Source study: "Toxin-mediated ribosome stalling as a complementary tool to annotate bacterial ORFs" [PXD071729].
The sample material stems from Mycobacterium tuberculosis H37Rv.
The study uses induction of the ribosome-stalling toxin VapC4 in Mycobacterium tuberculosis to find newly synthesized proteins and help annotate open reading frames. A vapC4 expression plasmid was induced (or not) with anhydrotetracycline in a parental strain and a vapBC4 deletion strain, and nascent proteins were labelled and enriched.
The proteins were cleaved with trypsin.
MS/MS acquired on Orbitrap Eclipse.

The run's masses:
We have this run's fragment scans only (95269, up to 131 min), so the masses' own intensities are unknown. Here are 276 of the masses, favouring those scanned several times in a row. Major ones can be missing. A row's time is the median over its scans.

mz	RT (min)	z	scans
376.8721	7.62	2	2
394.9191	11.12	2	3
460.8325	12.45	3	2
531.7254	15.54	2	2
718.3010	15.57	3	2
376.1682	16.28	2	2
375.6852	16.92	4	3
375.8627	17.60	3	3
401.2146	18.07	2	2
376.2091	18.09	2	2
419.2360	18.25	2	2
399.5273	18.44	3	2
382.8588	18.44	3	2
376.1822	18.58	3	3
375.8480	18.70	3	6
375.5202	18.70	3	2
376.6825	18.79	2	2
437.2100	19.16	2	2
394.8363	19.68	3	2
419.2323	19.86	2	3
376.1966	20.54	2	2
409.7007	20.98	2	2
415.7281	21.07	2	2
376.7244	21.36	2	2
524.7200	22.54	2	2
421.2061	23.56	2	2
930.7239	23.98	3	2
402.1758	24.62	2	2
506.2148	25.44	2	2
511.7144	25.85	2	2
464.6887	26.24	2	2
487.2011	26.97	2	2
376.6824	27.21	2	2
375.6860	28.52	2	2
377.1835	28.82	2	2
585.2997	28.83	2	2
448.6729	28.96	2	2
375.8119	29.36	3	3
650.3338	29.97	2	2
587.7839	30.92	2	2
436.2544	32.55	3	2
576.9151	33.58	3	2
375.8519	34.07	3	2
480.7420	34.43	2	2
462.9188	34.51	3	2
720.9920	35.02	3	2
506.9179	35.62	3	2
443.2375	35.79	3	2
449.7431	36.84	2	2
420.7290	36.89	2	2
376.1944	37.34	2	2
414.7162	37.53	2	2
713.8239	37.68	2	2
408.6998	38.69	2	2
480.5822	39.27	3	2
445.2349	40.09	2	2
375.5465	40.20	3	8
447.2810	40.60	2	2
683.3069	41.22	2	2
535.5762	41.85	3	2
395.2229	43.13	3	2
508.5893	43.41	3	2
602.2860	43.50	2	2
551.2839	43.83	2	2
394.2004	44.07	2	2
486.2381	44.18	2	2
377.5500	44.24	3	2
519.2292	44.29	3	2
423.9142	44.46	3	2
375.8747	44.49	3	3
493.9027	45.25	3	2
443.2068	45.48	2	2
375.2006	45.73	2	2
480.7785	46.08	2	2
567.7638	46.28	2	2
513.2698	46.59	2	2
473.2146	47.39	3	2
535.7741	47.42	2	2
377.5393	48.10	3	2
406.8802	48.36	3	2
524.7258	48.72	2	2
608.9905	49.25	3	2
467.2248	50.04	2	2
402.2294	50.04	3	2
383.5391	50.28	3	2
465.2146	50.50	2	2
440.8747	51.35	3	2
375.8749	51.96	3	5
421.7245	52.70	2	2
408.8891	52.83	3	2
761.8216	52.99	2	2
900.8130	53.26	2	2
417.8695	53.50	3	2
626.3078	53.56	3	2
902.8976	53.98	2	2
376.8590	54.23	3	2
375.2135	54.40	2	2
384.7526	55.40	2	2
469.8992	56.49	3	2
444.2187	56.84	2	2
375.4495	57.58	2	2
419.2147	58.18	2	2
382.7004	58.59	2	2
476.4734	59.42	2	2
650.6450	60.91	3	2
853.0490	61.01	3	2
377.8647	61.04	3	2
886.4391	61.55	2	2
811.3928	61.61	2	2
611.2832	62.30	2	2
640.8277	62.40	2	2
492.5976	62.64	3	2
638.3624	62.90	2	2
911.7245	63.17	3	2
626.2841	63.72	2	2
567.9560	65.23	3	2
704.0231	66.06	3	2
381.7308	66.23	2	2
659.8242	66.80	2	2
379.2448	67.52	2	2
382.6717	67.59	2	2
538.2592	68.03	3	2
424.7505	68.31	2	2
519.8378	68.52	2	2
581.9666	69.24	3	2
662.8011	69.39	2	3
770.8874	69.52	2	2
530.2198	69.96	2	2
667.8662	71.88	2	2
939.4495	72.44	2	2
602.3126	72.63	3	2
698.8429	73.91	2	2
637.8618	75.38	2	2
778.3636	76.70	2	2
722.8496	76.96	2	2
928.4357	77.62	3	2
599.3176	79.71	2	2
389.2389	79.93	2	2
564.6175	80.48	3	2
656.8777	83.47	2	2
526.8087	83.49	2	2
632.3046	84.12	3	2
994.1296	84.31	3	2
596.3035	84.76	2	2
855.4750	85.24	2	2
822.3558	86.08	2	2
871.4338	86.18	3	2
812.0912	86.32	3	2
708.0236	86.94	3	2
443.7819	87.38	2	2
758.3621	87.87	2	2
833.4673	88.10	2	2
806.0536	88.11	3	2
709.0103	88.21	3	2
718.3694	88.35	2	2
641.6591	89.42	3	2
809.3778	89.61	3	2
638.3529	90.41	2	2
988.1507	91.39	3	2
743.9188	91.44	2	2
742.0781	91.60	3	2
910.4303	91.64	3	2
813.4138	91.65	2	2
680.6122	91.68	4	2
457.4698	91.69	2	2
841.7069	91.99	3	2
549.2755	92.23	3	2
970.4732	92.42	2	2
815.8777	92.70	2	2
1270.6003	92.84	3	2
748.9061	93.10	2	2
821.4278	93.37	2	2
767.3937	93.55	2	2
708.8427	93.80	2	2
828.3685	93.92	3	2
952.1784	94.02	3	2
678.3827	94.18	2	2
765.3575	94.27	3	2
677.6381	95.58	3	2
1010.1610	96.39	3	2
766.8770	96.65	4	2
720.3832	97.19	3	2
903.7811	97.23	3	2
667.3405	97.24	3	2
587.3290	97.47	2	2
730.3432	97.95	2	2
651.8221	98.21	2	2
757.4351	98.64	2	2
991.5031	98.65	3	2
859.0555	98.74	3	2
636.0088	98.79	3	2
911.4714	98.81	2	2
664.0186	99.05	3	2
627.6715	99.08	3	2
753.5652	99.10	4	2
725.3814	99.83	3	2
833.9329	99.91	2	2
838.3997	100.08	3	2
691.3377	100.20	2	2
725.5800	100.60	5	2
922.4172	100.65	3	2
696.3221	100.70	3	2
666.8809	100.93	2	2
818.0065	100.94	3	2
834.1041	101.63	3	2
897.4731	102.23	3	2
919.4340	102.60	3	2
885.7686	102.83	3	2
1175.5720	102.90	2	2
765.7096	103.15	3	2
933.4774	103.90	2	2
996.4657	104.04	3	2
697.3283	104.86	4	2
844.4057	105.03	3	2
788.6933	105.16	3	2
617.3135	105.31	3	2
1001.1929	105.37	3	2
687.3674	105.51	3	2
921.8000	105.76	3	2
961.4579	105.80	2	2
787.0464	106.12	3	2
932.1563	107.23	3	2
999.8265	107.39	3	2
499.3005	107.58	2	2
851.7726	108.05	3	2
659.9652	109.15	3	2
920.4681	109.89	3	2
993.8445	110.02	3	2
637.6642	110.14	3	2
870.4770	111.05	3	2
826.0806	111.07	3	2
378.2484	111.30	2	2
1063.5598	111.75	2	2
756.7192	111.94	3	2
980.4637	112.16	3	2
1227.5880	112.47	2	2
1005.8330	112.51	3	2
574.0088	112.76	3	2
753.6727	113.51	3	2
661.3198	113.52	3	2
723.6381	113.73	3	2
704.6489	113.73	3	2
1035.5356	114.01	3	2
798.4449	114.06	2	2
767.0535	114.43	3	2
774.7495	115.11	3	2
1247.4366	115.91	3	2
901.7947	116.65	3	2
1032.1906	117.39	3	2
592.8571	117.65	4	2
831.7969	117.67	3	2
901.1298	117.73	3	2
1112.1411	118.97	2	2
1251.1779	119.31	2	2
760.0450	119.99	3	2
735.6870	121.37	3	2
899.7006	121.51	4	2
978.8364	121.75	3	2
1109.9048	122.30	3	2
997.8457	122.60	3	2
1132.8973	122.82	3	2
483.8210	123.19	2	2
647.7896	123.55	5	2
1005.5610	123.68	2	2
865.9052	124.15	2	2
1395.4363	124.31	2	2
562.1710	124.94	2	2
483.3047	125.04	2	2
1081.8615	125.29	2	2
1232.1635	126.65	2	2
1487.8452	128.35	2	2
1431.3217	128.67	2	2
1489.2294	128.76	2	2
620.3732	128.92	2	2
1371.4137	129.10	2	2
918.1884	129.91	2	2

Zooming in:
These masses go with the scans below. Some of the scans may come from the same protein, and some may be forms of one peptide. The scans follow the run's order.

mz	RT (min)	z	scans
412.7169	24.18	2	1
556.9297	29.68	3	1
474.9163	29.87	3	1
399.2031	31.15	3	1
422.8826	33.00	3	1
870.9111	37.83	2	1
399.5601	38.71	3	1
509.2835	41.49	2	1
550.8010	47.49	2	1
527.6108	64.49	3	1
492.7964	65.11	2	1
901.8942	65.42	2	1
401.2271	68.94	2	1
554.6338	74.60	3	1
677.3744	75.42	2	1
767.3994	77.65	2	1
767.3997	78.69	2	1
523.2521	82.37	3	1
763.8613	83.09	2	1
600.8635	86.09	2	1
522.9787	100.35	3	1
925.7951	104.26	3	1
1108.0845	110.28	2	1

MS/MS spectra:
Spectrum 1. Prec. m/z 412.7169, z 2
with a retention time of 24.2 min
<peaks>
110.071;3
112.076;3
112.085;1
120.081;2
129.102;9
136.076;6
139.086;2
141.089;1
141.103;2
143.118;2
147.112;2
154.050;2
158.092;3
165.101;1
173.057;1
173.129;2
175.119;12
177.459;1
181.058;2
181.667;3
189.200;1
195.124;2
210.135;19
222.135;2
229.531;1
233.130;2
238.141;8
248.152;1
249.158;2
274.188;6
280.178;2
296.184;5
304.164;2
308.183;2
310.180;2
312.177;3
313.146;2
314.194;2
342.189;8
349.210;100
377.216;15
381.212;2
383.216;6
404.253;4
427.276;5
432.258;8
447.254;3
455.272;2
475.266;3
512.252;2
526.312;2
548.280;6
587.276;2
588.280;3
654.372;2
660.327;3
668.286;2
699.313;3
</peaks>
Rank 1: no peptide assigned

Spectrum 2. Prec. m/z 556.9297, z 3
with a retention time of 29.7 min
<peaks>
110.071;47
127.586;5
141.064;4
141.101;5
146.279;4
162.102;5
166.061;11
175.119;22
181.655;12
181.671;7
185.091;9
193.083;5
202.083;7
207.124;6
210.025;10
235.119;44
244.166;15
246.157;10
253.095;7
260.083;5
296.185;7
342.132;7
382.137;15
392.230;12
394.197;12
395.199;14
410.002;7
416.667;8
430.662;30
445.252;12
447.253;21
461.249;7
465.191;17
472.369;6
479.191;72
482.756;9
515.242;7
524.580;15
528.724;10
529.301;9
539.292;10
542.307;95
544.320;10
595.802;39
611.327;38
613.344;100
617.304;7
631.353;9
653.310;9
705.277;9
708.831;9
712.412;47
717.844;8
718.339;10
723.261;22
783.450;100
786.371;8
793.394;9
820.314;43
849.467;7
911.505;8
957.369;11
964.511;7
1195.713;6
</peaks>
Rank 1: unassigned

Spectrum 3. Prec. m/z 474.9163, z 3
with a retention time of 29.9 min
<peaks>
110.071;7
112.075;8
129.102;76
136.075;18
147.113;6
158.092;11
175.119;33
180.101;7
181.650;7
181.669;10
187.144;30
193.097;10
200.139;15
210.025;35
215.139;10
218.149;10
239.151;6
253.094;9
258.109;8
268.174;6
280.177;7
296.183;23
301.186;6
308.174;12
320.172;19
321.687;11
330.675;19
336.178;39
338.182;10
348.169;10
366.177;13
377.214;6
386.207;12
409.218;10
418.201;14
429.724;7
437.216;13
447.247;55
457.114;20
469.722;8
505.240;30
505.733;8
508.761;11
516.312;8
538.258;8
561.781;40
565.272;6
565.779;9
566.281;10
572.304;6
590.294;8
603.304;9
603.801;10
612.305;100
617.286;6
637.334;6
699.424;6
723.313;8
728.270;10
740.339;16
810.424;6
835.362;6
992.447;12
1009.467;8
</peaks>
Rank 1: AKTIAYDEEARR, 99%
Ions assigned:
ion	m/z
Imm-Y	136.075
y1-NH3	158.092
y1	175.119
b2	200.139
b3	301.186
y5^2	330.675
y7^2	469.722
y8^2	505.240
b10-NH3^2	538.258
y9^2	561.781
y10-H2O^2	603.304
y10-NH3^2	603.801
y10^2	612.305
y8-NH3	992.447
y8	1009.467

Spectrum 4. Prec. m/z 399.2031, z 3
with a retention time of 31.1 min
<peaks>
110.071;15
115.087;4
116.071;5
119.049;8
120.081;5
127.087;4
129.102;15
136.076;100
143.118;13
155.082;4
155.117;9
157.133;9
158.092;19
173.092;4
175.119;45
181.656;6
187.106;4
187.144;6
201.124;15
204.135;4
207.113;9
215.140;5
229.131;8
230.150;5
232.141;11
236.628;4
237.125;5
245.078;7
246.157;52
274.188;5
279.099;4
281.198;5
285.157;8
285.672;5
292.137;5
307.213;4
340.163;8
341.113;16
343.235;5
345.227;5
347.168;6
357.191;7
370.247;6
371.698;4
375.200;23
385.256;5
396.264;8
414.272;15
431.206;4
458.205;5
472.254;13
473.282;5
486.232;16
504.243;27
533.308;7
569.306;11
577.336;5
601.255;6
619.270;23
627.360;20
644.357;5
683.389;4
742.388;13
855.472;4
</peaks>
Rank 1: KTIAYDEEAR, 99%
Ions assigned:
ion	m/z
Imm-Y	136.076
y1-NH3	158.092
y1	175.119
internal TI-CO	187.144
internal TI	215.140
y2-NH3	229.131
b2	230.150
internal DE	245.078
y2	246.157
internal YD	279.099
b3	343.235
y3-H2O	357.191
y3	375.200
b4-H2O	396.264
b4	414.272
y4-H2O	486.232
y4	504.243
b5	577.336
y5-H2O	601.255
y5	619.270

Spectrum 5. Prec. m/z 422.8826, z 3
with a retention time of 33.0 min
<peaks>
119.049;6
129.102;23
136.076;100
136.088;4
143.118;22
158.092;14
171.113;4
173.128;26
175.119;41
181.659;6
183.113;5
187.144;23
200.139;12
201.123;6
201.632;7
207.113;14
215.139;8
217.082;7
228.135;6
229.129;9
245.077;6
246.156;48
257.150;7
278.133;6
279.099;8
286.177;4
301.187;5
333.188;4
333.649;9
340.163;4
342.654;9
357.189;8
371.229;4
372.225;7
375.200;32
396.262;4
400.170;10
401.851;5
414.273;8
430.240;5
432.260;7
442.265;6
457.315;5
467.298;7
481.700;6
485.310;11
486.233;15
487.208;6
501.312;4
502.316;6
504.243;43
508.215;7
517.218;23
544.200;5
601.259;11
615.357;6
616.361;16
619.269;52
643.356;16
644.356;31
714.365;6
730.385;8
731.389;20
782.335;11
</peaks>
Compared with scan 4, this peptide measures about 71.04 Da heavier. Recurring here: scan 4's y1, y2, y3, y4 and y5. Moved by the same mass: that scan's b2 to 301.187 (b3 here), b3 to 414.273 (b4 here), b4 to 485.310 (b5 here).
Rank 1: AKTIAYDEEAR, 99%
Ions assigned:
ion	m/z
Imm-Y	136.076
y1-NH3	158.092
y1	175.119
b2-NH3	183.113
internal TI-CO	187.144
b2	200.139
internal TI	215.139
internal DE-CO	217.082
y2-NH3	229.129
internal DE	245.077
y2	246.156
internal YD	279.099
internal TIA	286.177
b3	301.187
y3-H2O	357.189
y3	375.200
b4-H2O	396.262
b4	414.273
a5	457.315
b5-H2O	467.298
b5	485.310
y4-H2O	486.233
y4	504.243
y5-H2O	601.259
y5	619.269
y6	782.335

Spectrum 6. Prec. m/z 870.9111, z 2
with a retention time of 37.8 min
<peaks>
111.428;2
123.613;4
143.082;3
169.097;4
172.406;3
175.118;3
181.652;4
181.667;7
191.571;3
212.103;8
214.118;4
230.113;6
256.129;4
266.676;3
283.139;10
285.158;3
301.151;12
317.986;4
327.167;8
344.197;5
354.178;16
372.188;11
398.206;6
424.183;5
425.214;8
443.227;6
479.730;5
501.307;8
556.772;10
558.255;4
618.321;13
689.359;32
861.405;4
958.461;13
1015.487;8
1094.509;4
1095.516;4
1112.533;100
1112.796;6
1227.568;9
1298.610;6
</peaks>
Rank 1: ASAAAAADPGPGDAPTSASR, 99%
Ions assigned:
ion	m/z
internal AA	143.082
internal AP	169.097
y1	175.118
b3-H2O	212.103
internal AAA	214.118
b3	230.113
b4-H2O	283.139
internal AAAA	285.158
b4	301.151
b5-H2O	354.178
b5	372.188
internal PGPGD	424.183
b6-H2O	425.214
b6	443.227
y10^2	479.730
y12^2	556.772
y6	618.321
y7	689.359
y9	861.405
y10	958.461
y11	1015.487
y12-H2O	1094.509
y12-NH3	1095.516
y12	1112.533
y13	1227.568
y14	1298.610

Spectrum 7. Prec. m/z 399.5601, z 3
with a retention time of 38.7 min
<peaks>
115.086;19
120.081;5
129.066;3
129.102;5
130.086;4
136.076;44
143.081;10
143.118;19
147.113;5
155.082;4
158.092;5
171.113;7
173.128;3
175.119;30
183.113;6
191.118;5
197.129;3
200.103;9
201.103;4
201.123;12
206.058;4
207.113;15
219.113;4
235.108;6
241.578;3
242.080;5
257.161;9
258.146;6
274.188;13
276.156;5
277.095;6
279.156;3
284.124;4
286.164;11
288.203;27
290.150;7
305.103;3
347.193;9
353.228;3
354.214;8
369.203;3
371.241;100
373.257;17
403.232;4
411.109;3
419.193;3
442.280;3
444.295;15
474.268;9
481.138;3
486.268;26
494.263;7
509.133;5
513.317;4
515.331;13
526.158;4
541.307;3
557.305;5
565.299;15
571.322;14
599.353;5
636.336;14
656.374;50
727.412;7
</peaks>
Rank 1: AAPVSSLPAEVR, 99%
Ions assigned:
ion	m/z
a2	115.086
b2	143.081
y1-NH3	158.092
y1	175.119
y2-NH3	257.161
y2	274.188
y5^2	286.164
y3	403.232
y4	474.268
y5	571.322

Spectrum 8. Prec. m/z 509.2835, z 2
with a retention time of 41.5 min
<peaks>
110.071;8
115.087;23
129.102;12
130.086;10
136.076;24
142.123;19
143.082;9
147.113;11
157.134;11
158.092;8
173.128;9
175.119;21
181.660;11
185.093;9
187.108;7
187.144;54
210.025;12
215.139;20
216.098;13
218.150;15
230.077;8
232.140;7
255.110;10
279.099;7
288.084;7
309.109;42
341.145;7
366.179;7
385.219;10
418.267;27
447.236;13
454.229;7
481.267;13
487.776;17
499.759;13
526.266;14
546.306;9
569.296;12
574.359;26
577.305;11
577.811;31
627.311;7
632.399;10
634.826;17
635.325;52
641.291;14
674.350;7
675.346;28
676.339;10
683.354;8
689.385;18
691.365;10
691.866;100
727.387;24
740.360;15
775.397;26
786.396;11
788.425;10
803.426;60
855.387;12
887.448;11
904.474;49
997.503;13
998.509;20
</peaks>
Rank 1: ITNDGVSIAK, 99%
Ions assigned:
ion	m/z
y1-H2O	129.102
y1-NH3	130.086
y1	147.113
a2	187.144
b2	215.139
y2	218.150
y4	418.267
y6	574.359
y7	689.385
y8-NH3	786.396
y8	803.426
y9-NH3	887.448
y9	904.474

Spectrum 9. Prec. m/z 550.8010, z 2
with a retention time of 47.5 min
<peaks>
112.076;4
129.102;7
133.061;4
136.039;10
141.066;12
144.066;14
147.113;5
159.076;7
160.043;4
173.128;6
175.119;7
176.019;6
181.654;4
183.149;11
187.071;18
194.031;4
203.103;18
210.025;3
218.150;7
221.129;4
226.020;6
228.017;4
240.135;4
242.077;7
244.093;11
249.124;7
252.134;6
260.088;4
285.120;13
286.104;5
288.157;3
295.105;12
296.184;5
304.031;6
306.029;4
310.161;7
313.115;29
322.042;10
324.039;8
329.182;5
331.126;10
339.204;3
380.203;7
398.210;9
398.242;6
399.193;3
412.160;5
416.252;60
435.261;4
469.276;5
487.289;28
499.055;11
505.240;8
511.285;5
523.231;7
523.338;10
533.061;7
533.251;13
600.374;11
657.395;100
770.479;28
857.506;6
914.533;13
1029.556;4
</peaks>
Rank 1: ADGSIGLAPTAK, 99%
Ions assigned:
ion	m/z
y1-H2O	129.102
y1	147.113
a2	159.076
b2	187.071
y2	218.150
internal DGS-H2O	242.077
b3	244.093
internal DGS	260.088
b4-H2O	313.115
b4	331.126
internal GLAP	339.204
y4-H2O	398.242
y4	416.252
y5-H2O	469.276
y5	487.289
y6	600.374
y7	657.395
y8	770.479
y9	857.506
y10	914.533
y11	1029.556

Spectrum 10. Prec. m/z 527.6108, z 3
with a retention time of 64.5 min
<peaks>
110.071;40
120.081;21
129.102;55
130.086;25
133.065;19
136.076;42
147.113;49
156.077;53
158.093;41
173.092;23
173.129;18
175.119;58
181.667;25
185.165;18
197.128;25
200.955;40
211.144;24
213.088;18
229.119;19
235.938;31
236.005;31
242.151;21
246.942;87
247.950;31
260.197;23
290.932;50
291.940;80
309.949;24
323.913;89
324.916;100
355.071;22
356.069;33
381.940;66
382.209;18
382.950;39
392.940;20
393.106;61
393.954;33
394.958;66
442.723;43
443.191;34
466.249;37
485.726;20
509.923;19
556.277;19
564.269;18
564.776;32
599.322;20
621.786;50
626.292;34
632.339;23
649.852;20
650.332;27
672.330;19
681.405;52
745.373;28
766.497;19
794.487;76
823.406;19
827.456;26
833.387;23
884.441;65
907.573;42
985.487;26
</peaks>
Rank 1: NAPTVLTPHAGEFAR, 90%
Ions assigned:
ion	m/z
Imm-H	110.071
Imm-F	120.081
a2	158.093
y1	175.119
y8^2	442.723
b9^2	466.249
y11^2	599.322
y12^2	649.852
y6	650.332
y8	884.441
y9	985.487

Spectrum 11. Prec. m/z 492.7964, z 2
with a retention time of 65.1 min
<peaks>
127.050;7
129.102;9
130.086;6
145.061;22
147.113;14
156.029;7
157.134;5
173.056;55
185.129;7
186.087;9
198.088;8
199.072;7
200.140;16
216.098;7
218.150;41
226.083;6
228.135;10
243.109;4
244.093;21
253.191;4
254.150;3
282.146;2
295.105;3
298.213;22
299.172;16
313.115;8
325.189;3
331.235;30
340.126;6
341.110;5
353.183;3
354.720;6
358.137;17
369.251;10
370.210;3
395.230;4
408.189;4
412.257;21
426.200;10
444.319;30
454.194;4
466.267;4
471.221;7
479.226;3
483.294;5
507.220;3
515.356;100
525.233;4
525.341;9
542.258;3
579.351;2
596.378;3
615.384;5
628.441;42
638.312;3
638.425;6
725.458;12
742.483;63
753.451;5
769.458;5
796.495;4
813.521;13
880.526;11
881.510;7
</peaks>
Rank 1: no confident match
Seems to contain ions of: DGANIALIAK [z=2] - y1 147.113, b2 173.056, y2 218.150, b3 244.093, y3 331.235, b4 358.137, y4 444.319, b5 471.221, y5 515.356, b6 542.258, y6 628.441, y7 742.483, y8 813.521

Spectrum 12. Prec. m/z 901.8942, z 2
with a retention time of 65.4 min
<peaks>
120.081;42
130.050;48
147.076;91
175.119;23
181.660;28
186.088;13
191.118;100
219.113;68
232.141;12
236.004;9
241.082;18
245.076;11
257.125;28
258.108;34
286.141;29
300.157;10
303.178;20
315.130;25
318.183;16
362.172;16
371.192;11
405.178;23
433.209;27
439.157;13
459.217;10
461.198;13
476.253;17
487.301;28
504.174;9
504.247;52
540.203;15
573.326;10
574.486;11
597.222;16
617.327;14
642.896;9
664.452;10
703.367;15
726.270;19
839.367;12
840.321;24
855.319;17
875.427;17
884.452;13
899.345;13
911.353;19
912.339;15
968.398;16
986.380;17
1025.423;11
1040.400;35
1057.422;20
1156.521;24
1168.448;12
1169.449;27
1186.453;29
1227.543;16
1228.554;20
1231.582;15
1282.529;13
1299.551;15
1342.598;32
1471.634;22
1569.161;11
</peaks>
Rank 1: AFVDAIEASHDADEGQQ, 99%
Ions assigned:
ion	m/z
Imm-F	120.081
y1-NH3	130.050
y1	147.076
internal GQ	186.088
a2	191.118
b2	219.113
internal DE	245.076
y2-H2O	257.125
y2-NH3	258.108
internal VDA	286.141
internal DAI	300.157
y3-NH3	315.130
b3	318.183
internal FVD	362.172
b4	433.209
internal HDAD	439.157
y4	461.198
a5	476.253
b5	504.247
b6	617.327
y8	899.345
y9	986.380
y10-NH3	1040.400
y10	1057.422
b11	1156.521
y11-H2O	1168.448
y11-NH3	1169.449
y11	1186.453
b12	1227.543
b12+i	1228.554
y12-NH3	1282.529
y12	1299.551
b13	1342.598
b14	1471.634

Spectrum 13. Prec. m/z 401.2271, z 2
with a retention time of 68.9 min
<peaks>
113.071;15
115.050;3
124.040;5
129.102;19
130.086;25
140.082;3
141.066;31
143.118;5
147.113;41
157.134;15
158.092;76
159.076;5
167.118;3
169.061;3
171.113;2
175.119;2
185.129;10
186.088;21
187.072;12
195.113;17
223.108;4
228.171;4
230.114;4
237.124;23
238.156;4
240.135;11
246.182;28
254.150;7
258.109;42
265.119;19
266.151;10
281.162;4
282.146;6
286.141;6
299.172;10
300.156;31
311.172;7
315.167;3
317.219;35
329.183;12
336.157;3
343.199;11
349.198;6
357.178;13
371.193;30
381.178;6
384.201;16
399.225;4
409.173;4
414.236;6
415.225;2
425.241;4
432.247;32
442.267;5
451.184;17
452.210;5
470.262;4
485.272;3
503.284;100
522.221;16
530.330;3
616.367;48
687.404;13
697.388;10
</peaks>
Rank 1: NALADAVK, 99%
Ions assigned:
ion	m/z
y1-H2O	129.102
y1-NH3	130.086
internal AV-CO	143.118
y1	147.113
internal AL-CO	157.134
a2	158.092
internal AD-CO	159.076
b2-NH3	169.061
internal AV	171.113
internal AL	185.129
b2	186.088
internal AD	187.072
y2-H2O	228.171
y2	246.182
internal ADA	258.109
b3-H2O	281.162
b3-NH3	282.146
internal DAV	286.141
b3	299.172
internal LAD	300.156
y3	317.219
internal ADAV	357.178
internal ALAD	371.193
y4-H2O	414.236
y4	432.247
y5-H2O	485.272
y5	503.284
y6	616.367
y7	687.404

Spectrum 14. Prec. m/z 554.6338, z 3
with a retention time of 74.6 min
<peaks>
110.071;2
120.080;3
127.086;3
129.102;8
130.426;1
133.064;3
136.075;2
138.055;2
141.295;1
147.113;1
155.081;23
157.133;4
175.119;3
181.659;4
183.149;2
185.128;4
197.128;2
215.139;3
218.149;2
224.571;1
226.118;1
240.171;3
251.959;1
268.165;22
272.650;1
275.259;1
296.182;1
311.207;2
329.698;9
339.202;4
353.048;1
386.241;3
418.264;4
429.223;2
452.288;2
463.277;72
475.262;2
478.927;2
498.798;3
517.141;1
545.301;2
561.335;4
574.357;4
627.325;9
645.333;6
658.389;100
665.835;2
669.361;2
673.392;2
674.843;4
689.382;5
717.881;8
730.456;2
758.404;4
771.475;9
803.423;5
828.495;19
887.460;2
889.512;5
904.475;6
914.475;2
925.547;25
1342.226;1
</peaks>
Rank 1: KW(kyn)GAPTITNDGVSIAK, 35%
Ions assigned:
ion	m/z
y1-H2O	129.102
y1	147.113
y2	218.149
b5^2	272.650
y4	418.264
b4-H2O	429.223
y6	574.357
b6-H2O	627.325
b6	645.333
y7	689.382
b15^2	758.404
y8	803.423
y9-NH3	887.460
y9	904.475

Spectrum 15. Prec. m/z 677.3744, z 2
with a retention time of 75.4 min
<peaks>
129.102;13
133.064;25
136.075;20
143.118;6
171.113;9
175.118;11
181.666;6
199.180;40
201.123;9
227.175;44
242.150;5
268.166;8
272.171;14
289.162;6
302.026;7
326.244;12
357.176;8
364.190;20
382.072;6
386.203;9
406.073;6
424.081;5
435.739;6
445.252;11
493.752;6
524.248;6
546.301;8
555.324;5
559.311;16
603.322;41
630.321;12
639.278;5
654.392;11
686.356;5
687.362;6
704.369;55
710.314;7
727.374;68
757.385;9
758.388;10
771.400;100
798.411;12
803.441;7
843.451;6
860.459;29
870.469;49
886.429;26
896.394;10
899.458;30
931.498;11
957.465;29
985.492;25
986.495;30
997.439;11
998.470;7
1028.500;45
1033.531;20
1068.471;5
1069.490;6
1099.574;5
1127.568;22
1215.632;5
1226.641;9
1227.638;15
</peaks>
Rank 1: LLVAADPDAELAR, 99%
Ions assigned:
ion	m/z
y1	175.118
a2	199.180
b2	227.175
internal VAA	242.150
b3	326.244
internal VAAD	357.176
y7^2	386.203
y7	771.400
y8	886.429
y9	957.465
y10	1028.500
y11	1127.568
Apparently also in the isolation window: KLASENNIDLAGVTGTGVGGR [z=3] - y3 289.162, y5 445.252, y6 546.301, y7 603.322, y8 704.369, b7 757.385, y9 803.441, y10 860.459, b8 870.469, y11 931.498, b9 985.492, b12 1226.641

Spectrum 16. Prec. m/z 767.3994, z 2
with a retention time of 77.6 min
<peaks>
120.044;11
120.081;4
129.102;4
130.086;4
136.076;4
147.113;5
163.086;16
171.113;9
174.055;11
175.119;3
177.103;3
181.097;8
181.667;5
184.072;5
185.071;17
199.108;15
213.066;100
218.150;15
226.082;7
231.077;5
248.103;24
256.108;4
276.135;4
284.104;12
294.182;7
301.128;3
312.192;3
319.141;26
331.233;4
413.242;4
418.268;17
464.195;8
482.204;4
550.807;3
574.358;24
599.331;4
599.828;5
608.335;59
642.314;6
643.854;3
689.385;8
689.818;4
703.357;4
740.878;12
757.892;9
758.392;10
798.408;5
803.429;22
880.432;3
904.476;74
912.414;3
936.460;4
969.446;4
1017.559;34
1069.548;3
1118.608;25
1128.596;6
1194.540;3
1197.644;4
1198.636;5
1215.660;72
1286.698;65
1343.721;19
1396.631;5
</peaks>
Against scan 8, this peptide measures about 516.23 Da heavier. Recurring here: scan 8's y1, y2, y4, y6, y7, y8 and y9.
Rank 1: W(kyn)GAPTITNDGVSIAK, 90%
Ions assigned:
ion	m/z
y1-H2O	129.102
y1-NH3	130.086
y1	147.113
a1	163.086
internal PT-CO	171.113
internal PT-H2O	181.097
internal PT	199.108
y2	218.150
b2	248.103
internal PTI-H2O	294.182
b3-H2O	301.128
internal PTI	312.192
b3	319.141
y3	331.233
internal PTIT	413.242
y4	418.268
y11-H2O^2	550.807
y6	574.358
y12-H2O^2	599.331
y12-H2O^2+i	599.828
y12^2	608.335
internal PTITND	642.314
y13^2	643.854
y7	689.385
parent-H2O^2	758.392
y8	803.429
y9	904.476
y10	1017.559
y11	1118.608
y12-H2O	1197.644
y12-NH3	1198.636
y12	1215.660
y13	1286.698
y14	1343.721

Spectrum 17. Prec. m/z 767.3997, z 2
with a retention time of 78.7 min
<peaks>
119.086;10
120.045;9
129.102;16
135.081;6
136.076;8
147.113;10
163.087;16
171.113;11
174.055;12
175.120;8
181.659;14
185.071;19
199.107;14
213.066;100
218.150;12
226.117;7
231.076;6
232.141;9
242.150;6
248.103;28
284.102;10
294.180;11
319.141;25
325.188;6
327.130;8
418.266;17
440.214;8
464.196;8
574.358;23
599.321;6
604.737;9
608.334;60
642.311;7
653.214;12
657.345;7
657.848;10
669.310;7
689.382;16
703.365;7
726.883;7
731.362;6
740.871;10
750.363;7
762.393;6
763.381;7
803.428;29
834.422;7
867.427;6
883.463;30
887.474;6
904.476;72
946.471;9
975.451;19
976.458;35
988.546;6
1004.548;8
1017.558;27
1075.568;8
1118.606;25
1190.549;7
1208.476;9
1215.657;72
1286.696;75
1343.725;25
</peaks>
Same precursor as scan 16. Shared peaks include scan 16's y8, y9, y10, y11, y12, y12^2, y13 and y14.
Rank 1: W(kyn)GAPTITNDGVSIAK, 90%
Ions assigned:
ion	m/z
y1-H2O	129.102
y1	147.113
a1	163.087
internal PT-CO	171.113
internal PT	199.107
y2	218.150
internal GAP	226.117
b2	248.103
b3	319.141
y4	418.266
y6	574.358
y12-H2O^2	599.321
y12^2	608.334
internal PTITND	642.311
y7	689.382
y8	803.428
y9	904.476
y10	1017.558
y11	1118.606
y12	1215.657
y13	1286.696
y14	1343.725

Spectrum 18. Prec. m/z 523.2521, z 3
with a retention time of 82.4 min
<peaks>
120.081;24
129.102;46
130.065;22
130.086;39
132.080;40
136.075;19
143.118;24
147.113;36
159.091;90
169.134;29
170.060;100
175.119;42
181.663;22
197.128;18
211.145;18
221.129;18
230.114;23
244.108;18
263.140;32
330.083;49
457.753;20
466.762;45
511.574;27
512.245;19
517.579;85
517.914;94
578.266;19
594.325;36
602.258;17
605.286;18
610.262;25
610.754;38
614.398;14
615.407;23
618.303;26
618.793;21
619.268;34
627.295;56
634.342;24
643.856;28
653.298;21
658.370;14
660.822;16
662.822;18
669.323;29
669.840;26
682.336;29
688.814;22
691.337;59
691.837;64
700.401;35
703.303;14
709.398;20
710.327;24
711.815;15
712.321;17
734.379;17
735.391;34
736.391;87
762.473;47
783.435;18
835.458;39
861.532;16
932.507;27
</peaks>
Rank 1: WGAPTITNDGVSIAK plus a calcium ion in place of two protons (+37.947 Da), site not determined, 40%
Ions assigned:
ion	m/z
y1-H2O	129.102
y1-NH3	130.086
y1	147.113
Imm-W	159.091
b2	244.108
parent-NH3^3	517.579
parent-NH3^3+i	517.914
y12-H2O^2	618.303
y12-NH3^2	618.793
y13^2	662.822
y14-H2O^2	682.336
y14^2	691.337
y14^2+i	691.837

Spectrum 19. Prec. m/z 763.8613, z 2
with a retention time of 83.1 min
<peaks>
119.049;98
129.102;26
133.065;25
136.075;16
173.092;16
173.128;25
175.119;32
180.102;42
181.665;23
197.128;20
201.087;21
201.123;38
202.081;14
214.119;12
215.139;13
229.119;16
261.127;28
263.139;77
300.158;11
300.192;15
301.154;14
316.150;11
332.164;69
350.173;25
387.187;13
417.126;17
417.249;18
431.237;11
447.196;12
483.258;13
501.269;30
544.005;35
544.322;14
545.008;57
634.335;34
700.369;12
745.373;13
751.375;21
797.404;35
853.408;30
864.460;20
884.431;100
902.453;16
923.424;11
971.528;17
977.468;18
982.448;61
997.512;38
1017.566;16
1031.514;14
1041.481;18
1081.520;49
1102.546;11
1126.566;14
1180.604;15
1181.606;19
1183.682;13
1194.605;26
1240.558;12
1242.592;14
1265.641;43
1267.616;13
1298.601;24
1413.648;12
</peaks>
Rank 1: IDGDELSYSLQMR, 99%
Ions assigned:
ion	m/z
Imm-Y	136.075
y1	175.119
a2	201.123
b2	229.119
internal DGDE	417.126
y5	634.335
y6	797.404
y7	884.431
y8	997.512
y9	1126.566
y11	1298.601
y12	1413.648

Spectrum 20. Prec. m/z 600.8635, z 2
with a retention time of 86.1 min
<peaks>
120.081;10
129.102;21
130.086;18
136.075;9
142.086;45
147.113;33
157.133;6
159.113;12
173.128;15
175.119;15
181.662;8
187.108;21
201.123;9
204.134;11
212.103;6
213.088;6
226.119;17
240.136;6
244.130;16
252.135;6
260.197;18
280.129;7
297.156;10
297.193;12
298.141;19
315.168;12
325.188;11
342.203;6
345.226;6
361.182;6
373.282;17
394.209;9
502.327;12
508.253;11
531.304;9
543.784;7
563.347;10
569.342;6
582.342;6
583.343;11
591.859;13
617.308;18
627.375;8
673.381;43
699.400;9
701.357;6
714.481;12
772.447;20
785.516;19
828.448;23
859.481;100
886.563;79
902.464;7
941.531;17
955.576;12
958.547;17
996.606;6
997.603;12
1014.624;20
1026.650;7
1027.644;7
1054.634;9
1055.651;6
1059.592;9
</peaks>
Rank 1: AVEKVAETLLK, 90%
Ions assigned:
ion	m/z
y1-H2O	129.102
y1-NH3	130.086
y1	147.113
y2	260.197
y3	373.282
parent-H2O^2	591.859
b8	828.448
b9	941.531
Apparently also in the isolation window: AATVSVAAWGIR [z=2] - y1 175.119, b3 244.130, y3 345.226, y4 531.304, y6 673.381, y7 772.447, y8 859.481, y9 958.547, y10 1059.592

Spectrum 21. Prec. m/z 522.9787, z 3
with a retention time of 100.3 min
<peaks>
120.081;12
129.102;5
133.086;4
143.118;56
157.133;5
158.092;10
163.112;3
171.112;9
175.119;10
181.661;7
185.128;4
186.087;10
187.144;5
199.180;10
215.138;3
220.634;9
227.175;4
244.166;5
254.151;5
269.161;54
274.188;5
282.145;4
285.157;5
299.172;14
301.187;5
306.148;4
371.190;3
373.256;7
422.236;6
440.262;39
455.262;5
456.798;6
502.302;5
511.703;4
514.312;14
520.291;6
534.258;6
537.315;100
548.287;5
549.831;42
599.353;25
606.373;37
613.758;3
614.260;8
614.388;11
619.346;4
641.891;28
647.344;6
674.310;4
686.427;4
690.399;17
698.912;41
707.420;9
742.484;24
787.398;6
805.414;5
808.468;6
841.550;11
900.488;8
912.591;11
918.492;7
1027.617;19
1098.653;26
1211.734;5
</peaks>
Rank 1: GLNALADAVKVTLGPK, 99%
Ions assigned:
ion	m/z
y1-H2O	129.102
a2	143.118
internal AL-CO	157.133
internal NA-CO	158.092
b2	171.112
internal AL	185.128
internal NA	186.087
internal TL-CO	187.144
internal TL	215.138
y2	244.166
b3	285.157
internal LNA	299.172
y3	301.187
internal ALAD	371.190
y9^2	456.798
y10^2	514.312
y11^2	549.831
y12^2	606.373
y6	614.388
y13^2	641.891
y14-NH3^2	690.399
y14^2	698.912
y7	742.484
y8	841.550
y9	912.591
y10	1027.617
y11	1098.653
y12	1211.734
Apparently also in the isolation window: LLGSFELTGIPPAPR [z=3] - y1 175.119, b2 227.175, y4 440.262, y5 537.315, b6 647.344, y7 707.420, y8 808.468, b9 918.492

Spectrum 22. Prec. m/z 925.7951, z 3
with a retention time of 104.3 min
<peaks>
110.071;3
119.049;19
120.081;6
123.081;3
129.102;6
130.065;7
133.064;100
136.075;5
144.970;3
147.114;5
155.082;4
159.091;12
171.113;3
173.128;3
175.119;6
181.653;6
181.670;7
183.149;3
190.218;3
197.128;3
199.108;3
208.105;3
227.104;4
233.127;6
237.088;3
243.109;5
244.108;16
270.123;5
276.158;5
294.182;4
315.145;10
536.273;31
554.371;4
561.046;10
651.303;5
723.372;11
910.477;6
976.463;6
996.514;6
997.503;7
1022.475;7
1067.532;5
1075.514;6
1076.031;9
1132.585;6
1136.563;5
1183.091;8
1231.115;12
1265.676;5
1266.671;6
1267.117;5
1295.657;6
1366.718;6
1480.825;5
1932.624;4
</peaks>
Rank 1: WGAPTITNDGVSIAKEIELEDPYEK, 90%
Ions assigned:
ion	m/z
y1-H2O	129.102
Imm-Y	136.075
y1	147.114
Imm-W	159.091
b2	244.108
y2	276.158
b3	315.145
y4	536.273
y5	651.303
y12-H2O^2	723.372
y16^2	910.477
y8	1022.475
y19^2	1075.514
y22^2	1231.115

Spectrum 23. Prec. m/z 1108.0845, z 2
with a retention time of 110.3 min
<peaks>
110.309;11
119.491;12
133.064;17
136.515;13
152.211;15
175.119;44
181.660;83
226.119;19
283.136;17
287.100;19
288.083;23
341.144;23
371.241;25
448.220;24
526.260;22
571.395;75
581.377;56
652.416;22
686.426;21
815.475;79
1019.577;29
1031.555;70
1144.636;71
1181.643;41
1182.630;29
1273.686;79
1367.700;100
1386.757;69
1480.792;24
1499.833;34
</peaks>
Rank 1: GEVSGSQALLELTDYAPLPVR, 99%
Ions assigned:
ion	m/z
y1	175.119
y3	371.241
y5	581.377
y6	652.416
y7	815.475
y9	1031.555
y10	1144.636
y11	1273.686
y12	1386.757
y13	1499.833

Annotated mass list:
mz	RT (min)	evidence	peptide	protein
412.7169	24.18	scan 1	no label	-
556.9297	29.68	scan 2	no label	-
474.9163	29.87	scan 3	AKTIAYDEEARR	groEL2
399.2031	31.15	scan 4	KTIAYDEEAR	groEL2
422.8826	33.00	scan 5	AKTIAYDEEAR	groEL2
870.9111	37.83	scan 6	ASAAAAADPGPGDAPTSASR	nnr
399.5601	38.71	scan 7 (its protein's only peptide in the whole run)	AAPVSSLPAEVR	Uncharacterized protein (A0A655JGA1) (rests on one peptide)
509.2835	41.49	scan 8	ITNDGVSIAK	groEL2
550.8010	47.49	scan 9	ADGSIGLAPTAK	Rv2717c
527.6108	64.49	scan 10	NAPTVLTPHAGEFAR	nnr
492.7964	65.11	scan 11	no label	-
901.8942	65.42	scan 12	AFVDAIEASHDADEGQQ	Rv0023
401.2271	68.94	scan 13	NALADAVK	groEL2
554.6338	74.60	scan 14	KW(kyn)GAPTITNDGVSIAK (only a guess)	groEL2, if the peptide is right
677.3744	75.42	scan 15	LLVAADPDAELAR	Rv0023
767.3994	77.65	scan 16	W(kyn)GAPTITNDGVSIAK	groEL2
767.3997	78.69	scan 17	W(kyn)GAPTITNDGVSIAK	groEL2
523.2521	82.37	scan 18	WGAPTITNDGVSIAK with a calcium ion in place of two protons (+37.947 Da) (unlocalised) (only a guess)	groEL2, if the peptide is right
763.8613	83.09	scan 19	IDGDELSYSLQMR	Rv2717c
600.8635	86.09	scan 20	AVEKVAETLLK	a variant or close relative of groEL2
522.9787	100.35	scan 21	GLNALADAVKVTLGPK	groEL2
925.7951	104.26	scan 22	WGAPTITNDGVSIAKEIELEDPYEK	groEL2
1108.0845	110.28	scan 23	GEVSGSQALLELTDYAPLPVR	DUF2470 domain-containing protein (P96239)

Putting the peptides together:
- Scans 3, 4, 5, 8, 13, 16, 17, 20, 21 and 22: 9 peptides of Chaperonin GroEL 2 (groEL2, P9WPE7) or of its close relatives. Scans 14 and 18 may belong here too.
- Scans 6 and 10: 2 peptides of Bifunctional NAD(P)H-hydrate repair enzyme Nnr (nnr, P9WF11). These scans cover residues 340-354 and 442-461 of its 473 residues.
- Scans 9 and 19: 2 peptides of Peroxynitrite isomerase 1 (Rv2717c, P9WFG7). These scans cover residues 112-123 and 134-146 of its 164 residues.
- Scans 12 and 15: 2 peptides of Uncharacterized HTH-type transcriptional regulator Rv0023 (Rv0023, P9WMI3). These scans cover residues 67-79 and 240-256 of its 256 residues.